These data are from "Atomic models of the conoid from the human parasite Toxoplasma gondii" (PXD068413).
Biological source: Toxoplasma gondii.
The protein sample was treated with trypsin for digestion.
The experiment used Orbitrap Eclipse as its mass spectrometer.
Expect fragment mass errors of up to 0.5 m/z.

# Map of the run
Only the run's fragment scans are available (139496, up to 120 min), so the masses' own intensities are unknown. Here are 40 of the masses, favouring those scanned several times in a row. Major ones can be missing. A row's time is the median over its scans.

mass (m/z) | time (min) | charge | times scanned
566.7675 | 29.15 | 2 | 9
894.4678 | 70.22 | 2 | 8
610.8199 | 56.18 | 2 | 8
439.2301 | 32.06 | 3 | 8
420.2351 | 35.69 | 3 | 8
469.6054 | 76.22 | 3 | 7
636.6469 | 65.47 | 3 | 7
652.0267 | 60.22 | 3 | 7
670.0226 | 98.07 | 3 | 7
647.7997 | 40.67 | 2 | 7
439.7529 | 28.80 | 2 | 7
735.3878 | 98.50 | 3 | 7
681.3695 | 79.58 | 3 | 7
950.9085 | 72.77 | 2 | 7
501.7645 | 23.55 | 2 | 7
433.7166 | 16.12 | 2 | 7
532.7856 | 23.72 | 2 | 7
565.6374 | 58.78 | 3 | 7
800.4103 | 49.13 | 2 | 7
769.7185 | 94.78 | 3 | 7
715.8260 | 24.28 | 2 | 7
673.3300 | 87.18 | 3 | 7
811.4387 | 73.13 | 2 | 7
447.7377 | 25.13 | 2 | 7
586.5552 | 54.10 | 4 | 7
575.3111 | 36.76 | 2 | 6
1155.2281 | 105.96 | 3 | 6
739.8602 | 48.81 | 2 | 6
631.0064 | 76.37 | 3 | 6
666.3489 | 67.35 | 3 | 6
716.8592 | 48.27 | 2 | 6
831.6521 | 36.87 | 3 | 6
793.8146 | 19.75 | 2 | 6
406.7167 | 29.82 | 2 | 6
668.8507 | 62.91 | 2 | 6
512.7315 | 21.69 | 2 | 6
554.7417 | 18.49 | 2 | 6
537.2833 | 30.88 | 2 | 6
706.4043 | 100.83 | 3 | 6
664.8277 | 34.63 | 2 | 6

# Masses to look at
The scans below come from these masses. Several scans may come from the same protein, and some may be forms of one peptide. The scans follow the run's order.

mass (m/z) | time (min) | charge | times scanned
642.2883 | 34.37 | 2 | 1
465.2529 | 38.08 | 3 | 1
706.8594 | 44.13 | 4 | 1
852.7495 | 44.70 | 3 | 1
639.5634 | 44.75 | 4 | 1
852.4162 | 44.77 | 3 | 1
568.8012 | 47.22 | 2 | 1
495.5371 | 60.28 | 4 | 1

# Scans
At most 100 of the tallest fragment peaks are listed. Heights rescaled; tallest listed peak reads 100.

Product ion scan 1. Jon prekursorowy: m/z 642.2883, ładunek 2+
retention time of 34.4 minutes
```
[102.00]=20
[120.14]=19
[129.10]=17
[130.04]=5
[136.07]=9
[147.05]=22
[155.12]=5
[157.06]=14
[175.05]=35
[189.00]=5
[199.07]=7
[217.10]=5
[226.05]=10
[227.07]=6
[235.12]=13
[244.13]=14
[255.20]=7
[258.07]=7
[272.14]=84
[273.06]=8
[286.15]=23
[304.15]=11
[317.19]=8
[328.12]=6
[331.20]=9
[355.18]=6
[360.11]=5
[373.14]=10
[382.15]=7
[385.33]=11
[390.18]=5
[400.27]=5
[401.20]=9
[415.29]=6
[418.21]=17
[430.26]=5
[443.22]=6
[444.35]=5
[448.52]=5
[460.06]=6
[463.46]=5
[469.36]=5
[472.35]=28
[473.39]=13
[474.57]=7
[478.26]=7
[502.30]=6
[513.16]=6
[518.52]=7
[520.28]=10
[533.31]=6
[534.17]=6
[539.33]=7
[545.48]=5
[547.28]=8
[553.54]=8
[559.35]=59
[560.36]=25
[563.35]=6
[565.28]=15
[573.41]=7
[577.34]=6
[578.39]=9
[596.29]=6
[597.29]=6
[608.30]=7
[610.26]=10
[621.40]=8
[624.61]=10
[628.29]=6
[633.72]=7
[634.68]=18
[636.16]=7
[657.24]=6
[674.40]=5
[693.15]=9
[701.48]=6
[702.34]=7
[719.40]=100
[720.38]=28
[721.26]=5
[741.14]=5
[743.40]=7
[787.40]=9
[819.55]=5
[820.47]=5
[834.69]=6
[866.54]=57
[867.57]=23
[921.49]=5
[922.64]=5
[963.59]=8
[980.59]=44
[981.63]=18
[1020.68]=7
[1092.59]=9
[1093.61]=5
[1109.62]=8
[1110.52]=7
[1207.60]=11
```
Call: SSENFC[Carbamidomethyl]SSIPR
Assignment confidence: very strong, 99%
Assigned peaks: y6 at 719.40 | y2 at 272.14 | y5 at 559.35 | y7 at 866.54 | y8 at 980.59 | b2 or y1 at 175.05 | y6 isotope at 720.38 | y4 at 472.35 | y5 isotope at 560.36 | b3-H2O at 286.15 | y7 isotope at 867.57 | a2 at 147.05 | imm. F at 120.14 | y8 isotope at 981.63 | b4 at 418.21 | b5 at 565.28 | b2-H2O at 157.06 | b3 at 304.15 | y3 at 385.33 | y9-NH3 or b10-NH3 at 1092.59 | b4-NH3 at 401.20 | y9 at 1109.62 | b5-H2O at 547.28 | y2-NH3 at 255.20 | y9 isotope at 1110.52 | y6-NH3 at 702.34 | y6-H2O at 701.48 | a4 at 390.18 | b4-H2O at 400.27

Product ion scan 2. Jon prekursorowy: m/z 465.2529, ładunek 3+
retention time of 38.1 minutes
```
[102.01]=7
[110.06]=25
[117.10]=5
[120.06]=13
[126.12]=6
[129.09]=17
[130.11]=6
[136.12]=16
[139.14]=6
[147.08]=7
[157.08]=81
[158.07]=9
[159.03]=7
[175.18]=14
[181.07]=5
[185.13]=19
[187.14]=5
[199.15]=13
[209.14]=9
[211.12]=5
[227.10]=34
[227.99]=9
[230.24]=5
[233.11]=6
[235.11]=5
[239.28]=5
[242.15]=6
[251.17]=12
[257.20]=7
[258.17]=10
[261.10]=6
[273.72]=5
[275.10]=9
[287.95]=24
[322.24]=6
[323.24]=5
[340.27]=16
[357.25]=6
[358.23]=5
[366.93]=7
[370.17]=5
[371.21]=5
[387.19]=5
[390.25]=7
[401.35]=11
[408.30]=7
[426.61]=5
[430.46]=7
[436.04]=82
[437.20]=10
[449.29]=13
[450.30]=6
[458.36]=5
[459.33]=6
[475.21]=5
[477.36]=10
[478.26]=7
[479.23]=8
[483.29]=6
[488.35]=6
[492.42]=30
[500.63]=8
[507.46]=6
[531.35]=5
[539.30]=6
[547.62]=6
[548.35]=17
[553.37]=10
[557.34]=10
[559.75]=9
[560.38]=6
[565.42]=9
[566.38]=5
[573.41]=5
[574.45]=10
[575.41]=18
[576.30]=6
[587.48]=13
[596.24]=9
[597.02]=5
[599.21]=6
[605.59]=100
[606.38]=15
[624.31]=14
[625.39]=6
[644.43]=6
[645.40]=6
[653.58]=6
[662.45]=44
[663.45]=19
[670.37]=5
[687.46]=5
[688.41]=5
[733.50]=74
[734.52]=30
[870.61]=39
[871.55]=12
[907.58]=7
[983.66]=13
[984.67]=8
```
Call: SPPELHASSSLLR
Assignment confidence: very strong, 99%
Assigned peaks: y11++ at 605.59 | y8++ at 436.04 | a2 or y1-H2O at 157.08 | y7 at 733.50 | y6 at 662.45 | y8 at 870.61 | y9++ at 492.42 | y7 isotope at 734.52 | imm. H at 110.06 | b2 at 185.13 | y6 isotope at 663.45 | y5 at 575.41 | y1 at 175.18 | y9 at 983.66 | y8 isotope at 871.55 | y3 at 401.35 | y9 isotope at 984.67 | y4 at 488.35 | y5 isotope at 576.30

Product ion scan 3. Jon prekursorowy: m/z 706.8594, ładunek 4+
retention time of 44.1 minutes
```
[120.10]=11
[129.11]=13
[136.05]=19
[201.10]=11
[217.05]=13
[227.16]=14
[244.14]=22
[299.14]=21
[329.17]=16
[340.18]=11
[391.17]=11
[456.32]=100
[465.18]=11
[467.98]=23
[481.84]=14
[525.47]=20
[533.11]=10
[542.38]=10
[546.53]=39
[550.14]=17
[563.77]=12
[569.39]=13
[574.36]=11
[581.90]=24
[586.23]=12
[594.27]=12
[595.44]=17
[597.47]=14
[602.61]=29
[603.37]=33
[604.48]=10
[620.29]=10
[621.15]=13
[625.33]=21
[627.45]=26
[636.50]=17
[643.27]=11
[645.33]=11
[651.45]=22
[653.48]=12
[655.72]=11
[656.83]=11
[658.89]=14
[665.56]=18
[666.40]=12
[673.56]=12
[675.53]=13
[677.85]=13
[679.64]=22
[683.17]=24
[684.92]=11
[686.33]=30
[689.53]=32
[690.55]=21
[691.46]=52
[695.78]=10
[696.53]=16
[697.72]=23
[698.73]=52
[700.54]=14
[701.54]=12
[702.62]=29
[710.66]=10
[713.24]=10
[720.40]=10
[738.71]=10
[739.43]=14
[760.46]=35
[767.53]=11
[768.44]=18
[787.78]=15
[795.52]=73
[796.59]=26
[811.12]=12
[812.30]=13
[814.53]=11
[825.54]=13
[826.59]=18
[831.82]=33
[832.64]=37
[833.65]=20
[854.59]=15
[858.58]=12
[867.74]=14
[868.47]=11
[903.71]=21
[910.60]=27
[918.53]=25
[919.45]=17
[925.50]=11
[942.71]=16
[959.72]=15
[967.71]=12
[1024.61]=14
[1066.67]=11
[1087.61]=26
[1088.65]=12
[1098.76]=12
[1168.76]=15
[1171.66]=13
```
Call: LRGVSPASGHELSGKDAPFSAAM[Oxidation]NVGPR
Assignment confidence: very strong, 99%
Assigned peaks: b11++ at 546.53 | y7 at 760.46 | b17++ or y8 at 831.82 | y6 at 689.53 | precursor-H2O++++ at 702.62 | y9 at 918.53 | b8 at 768.44 | y9 isotope at 919.45 | y3 at 329.17 | y17++ at 867.74 | b9 at 825.54 | y16++ at 811.12 | imm. F at 120.10 | y15++ at 767.53 | y5 at 542.38

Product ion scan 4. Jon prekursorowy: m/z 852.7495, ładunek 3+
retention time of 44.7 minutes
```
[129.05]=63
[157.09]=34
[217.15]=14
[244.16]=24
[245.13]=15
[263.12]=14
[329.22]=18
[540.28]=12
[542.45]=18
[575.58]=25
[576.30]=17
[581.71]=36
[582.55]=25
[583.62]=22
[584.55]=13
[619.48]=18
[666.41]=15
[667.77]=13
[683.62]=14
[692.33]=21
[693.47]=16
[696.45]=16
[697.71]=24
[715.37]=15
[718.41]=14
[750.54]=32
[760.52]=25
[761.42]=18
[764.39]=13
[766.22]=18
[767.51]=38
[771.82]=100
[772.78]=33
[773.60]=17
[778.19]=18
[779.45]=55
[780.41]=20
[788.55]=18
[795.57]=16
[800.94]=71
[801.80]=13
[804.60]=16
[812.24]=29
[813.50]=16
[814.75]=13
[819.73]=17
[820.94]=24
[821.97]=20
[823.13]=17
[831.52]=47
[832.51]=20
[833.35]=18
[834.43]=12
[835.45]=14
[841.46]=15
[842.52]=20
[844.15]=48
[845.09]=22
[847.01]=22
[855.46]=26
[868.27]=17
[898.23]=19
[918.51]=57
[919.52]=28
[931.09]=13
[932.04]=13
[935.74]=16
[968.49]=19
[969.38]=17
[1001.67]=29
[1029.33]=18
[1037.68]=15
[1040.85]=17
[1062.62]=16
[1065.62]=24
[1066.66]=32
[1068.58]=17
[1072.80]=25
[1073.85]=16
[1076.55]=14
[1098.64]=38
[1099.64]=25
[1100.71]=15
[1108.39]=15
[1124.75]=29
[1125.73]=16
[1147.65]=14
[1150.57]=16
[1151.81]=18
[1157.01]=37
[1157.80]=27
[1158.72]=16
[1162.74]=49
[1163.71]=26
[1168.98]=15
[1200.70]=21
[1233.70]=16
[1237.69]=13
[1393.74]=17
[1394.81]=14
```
Call: GVSPASGHELSGKDAPFSAAM[Oxidation]NVGPR via the M+1 peak
Assignment confidence: very strong, 99%
Assigned peaks: y23+++ at 771.82 | a2 at 129.05 | y9 at 918.51 | y11 at 1162.74 | y8 at 831.52 | y15++ at 767.51 | y23++ at 1157.01 | y11++ at 581.71 | b2 at 157.09 | y9 isotope at 919.52 | y11 isotope at 1163.71 | y21++ at 1072.80 | y7 at 760.52 | b3 at 244.16 | y10 at 1065.62 | b15++ at 697.71 | y8 isotope at 832.51 | y3 at 329.22 | y20++ at 1029.33 | y5 at 542.45 | b17++ at 819.73 | b15 at 1393.74 | y8-H2O at 813.50 | y12 at 1233.70 | y22++ at 1108.39 | b15 isotope at 1394.81 | b12++ at 540.28

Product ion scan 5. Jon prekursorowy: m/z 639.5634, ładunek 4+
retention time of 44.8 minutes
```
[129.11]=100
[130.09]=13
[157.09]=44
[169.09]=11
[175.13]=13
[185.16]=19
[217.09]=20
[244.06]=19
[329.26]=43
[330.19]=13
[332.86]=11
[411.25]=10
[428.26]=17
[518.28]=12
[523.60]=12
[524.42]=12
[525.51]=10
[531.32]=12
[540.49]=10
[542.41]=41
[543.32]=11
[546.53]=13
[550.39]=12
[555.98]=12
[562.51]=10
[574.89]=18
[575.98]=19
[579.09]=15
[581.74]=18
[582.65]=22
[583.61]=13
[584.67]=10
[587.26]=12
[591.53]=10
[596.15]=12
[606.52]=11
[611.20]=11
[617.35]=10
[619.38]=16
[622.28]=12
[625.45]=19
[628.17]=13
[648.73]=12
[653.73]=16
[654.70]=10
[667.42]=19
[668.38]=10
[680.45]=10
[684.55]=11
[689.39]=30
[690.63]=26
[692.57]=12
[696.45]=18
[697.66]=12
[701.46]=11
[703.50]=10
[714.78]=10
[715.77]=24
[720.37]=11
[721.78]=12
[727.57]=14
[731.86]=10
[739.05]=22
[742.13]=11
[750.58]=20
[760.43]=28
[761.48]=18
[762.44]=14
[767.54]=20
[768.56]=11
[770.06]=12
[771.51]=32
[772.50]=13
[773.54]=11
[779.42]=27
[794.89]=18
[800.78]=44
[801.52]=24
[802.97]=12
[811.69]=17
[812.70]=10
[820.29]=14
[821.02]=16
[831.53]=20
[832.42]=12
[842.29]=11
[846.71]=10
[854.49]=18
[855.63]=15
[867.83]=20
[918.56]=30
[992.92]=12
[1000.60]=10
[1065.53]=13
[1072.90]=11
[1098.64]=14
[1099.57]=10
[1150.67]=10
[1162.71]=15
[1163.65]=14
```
Against scan 3, the neutral mass is about 269.18 Da lighter. The peaks in common include scan 3's y3, y5, y6, y7, y9, y15++ and y17++.
Call: GVSPASGHELSGKDAPFSAAM[Oxidation]NVGPR
Assignment confidence: very strong, 99%
Assigned peaks: a2 at 129.11 | b2 at 157.09 | y24+++ at 800.78 | y3 at 329.26 | y5 at 542.41 | y23+++ at 771.51 | y9 at 918.56 | y6 at 689.39 | y7 at 760.43 | y14++ at 739.05 | y17++ at 867.83 | y15++ at 767.54 | y8 at 831.53 | b3 at 244.06 | y7 isotope at 761.48 | y4 at 428.26 | y11 at 1162.71 | y11 isotope at 1163.65 | y10 at 1065.53 | y1 at 175.13 | y8 isotope at 832.42 | y21++ at 1072.90 | y5 isotope at 543.32 | y19++ at 1000.60 | b12++ at 540.49

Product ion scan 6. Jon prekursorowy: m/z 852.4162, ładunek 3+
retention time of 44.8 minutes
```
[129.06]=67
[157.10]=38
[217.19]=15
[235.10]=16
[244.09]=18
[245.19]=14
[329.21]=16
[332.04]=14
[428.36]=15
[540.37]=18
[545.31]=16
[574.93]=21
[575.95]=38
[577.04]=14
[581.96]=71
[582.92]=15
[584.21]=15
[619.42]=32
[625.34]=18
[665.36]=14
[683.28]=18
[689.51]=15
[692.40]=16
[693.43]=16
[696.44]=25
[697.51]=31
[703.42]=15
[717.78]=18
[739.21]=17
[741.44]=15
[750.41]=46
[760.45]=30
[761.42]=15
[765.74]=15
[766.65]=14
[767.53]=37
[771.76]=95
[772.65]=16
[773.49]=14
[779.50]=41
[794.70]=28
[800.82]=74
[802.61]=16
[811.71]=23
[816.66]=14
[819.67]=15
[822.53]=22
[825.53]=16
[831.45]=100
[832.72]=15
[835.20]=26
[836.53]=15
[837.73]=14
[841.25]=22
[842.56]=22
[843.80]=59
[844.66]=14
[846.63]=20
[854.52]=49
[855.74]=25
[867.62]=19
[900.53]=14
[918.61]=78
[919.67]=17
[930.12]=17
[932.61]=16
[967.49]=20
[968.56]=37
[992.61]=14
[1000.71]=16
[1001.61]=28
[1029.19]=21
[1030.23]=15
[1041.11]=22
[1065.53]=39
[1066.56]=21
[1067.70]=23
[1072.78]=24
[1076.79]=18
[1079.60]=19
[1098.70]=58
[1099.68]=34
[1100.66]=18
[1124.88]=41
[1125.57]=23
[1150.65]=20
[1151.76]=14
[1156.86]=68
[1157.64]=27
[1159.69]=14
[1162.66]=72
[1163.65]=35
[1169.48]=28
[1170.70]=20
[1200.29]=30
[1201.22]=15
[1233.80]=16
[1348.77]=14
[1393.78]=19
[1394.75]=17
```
The same neutral mass as scan 5, at another charge and at about the same time. The peaks in common include scan 5's y10, y11, y15++, y17++, y19++, y21++, y23+++ and y24+++.
Call: GVSPASGHELSGKDAPFSAAM[Oxidation]NVGPR
Assignment confidence: very strong, 99%
Assigned peaks: y8 at 831.45 | y23+++ at 771.76 | y9 at 918.61 | y24+++ at 800.82 | y11 at 1162.66 | y11++ at 581.96 | y23++ at 1156.86 | a2 at 129.06 | y10 at 1065.53 | b18+++ at 575.95 | b2 at 157.10 | y15++ at 767.53 | y11 isotope at 1163.65 | b15++ at 697.51 | y24++ at 1200.29 | y7 at 760.45 | y21++ at 1072.78 | b9 at 822.53 | y20++ at 1029.19 | y10 isotope at 1066.56 | precursor-H2O+++ at 846.63 | y17++ at 867.62 | b12 at 1079.60 | b15 at 1393.78 | b12++ at 540.37 | b3 at 244.09 | y14++ or y22+++ at 739.21 | y9 isotope at 919.67 | b15 isotope at 1394.75 | y3 at 329.21 | y19++ at 1000.71 | y12 at 1233.80 | y6 at 689.51 | y7 isotope at 761.42 | y4 at 428.36 | b17++ at 819.67 | y9-H2O at 900.53 | a8 at 665.36 | y13 at 1348.77

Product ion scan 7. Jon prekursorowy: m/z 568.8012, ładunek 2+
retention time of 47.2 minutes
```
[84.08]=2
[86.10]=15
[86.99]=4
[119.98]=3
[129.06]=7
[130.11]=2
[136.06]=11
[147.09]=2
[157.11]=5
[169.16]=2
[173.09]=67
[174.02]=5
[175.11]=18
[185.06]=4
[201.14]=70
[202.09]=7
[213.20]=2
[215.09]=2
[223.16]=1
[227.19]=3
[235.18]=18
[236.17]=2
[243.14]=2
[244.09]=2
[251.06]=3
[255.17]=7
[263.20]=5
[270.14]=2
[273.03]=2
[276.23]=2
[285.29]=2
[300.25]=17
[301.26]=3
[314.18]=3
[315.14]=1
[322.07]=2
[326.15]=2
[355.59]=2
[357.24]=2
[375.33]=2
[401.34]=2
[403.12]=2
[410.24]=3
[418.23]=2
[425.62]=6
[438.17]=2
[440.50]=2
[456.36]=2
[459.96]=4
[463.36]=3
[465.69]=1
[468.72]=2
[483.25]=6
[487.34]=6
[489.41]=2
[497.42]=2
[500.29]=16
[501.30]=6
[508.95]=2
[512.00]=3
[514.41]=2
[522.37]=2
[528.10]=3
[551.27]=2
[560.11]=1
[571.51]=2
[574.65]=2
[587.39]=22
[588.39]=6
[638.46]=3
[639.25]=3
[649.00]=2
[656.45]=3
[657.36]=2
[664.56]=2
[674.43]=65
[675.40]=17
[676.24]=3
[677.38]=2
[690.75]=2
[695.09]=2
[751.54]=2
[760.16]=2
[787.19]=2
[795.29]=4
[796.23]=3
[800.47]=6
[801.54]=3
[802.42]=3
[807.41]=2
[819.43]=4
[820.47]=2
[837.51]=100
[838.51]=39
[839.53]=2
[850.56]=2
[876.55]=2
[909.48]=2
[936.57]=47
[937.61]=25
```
Call: SLVYSSPLDR
Assignment confidence: very strong, 99%
Assigned peaks: y7 at 837.51 | b2 at 201.14 | a2 at 173.09 | y6 at 674.43 | y8 at 936.57 | y7 isotope at 838.51 | y8 isotope at 937.61 | y5 at 587.39 | y1 at 175.11 | b3 at 300.25 | y6 isotope at 675.40 | y4 at 500.29 | imm. L/I at 86.10 | imm. Y at 136.06 | y5 isotope at 588.39 | y4 isotope at 501.30 | b4 at 463.36 | y6-H2O at 656.45

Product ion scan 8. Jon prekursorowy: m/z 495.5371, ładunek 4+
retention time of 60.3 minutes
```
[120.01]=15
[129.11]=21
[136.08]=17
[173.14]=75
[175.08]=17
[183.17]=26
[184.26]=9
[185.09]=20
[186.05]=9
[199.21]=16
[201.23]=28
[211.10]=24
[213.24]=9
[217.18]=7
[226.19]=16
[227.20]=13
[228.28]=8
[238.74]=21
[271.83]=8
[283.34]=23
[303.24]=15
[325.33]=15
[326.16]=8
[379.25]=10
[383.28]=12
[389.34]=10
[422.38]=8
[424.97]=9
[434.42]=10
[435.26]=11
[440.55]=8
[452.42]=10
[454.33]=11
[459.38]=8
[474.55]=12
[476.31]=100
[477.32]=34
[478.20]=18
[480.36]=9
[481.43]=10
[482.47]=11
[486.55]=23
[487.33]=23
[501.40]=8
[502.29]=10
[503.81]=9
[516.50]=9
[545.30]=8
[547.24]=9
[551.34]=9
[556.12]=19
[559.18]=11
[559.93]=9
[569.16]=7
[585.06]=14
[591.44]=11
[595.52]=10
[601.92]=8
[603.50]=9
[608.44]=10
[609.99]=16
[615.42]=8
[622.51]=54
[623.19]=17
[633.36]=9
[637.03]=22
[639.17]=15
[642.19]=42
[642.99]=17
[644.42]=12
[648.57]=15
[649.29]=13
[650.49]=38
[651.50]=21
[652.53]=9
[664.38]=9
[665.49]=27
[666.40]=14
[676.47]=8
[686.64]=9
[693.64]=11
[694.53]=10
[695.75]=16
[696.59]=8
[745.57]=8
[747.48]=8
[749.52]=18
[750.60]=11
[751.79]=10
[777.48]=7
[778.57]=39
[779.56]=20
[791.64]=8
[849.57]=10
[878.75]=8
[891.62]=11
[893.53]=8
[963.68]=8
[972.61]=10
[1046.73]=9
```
Call: LLRPLGLDKPQVGDPGFR via the M+1 peak
Assignment confidence: very strong, 99%
Assigned peaks: y4 at 476.31 | y17+++ at 622.51 | b6 at 650.49 | y4 isotope at 477.32 | b6 isotope at 651.50 | y1 at 175.08 | a2 at 199.21 | imm. F at 120.01 | b3 at 383.28 | y13++ at 693.64 | y5 at 591.44 | y9 at 972.61 | y3 at 379.25 | y11++ at 608.44 | b9++ at 503.81 | b4 at 480.36 | y7 at 747.48 | b17-H2O++ at 893.53 | y4-NH3 at 459.38 | b8 at 878.75

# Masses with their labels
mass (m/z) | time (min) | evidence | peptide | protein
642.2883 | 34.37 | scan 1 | SSENFC[Carbamidomethyl]SSIPR | Proteophosphoglycan PPG1 (A0A7J6KE91)
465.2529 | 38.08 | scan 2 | SPPELHASSSLLR | Proteophosphoglycan PPG1 (A0A7J6KE91)
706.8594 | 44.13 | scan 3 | LRGVSPASGHELSGKDAPFSAAM[Oxidation]NVGPR | Proteophosphoglycan PPG1 (A0A7J6KE91)
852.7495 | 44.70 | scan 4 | GVSPASGHELSGKDAPFSAAM[Oxidation]NVGPR via the M+1 peak | Proteophosphoglycan PPG1 (A0A7J6KE91)
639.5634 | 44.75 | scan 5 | GVSPASGHELSGKDAPFSAAM[Oxidation]NVGPR | Proteophosphoglycan PPG1 (A0A7J6KE91)
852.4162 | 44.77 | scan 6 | GVSPASGHELSGKDAPFSAAM[Oxidation]NVGPR | Proteophosphoglycan PPG1 (A0A7J6KE91)
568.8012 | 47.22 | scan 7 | SLVYSSPLDR | Proteophosphoglycan PPG1 (A0A7J6KE91)
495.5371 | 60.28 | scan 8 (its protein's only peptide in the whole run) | LLRPLGLDKPQVGDPGFR via the M+1 peak | Yos1 family protein (S8G838) (rests on one peptide)

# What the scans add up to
- Scans 1, 2, 3, 4, 5, 6 and 7: 5 peptides of Proteophosphoglycan PPG1 (TGRH88_002390, A0A7J6KE91). These scans cover residues 1407-1468 of its 1529 residues.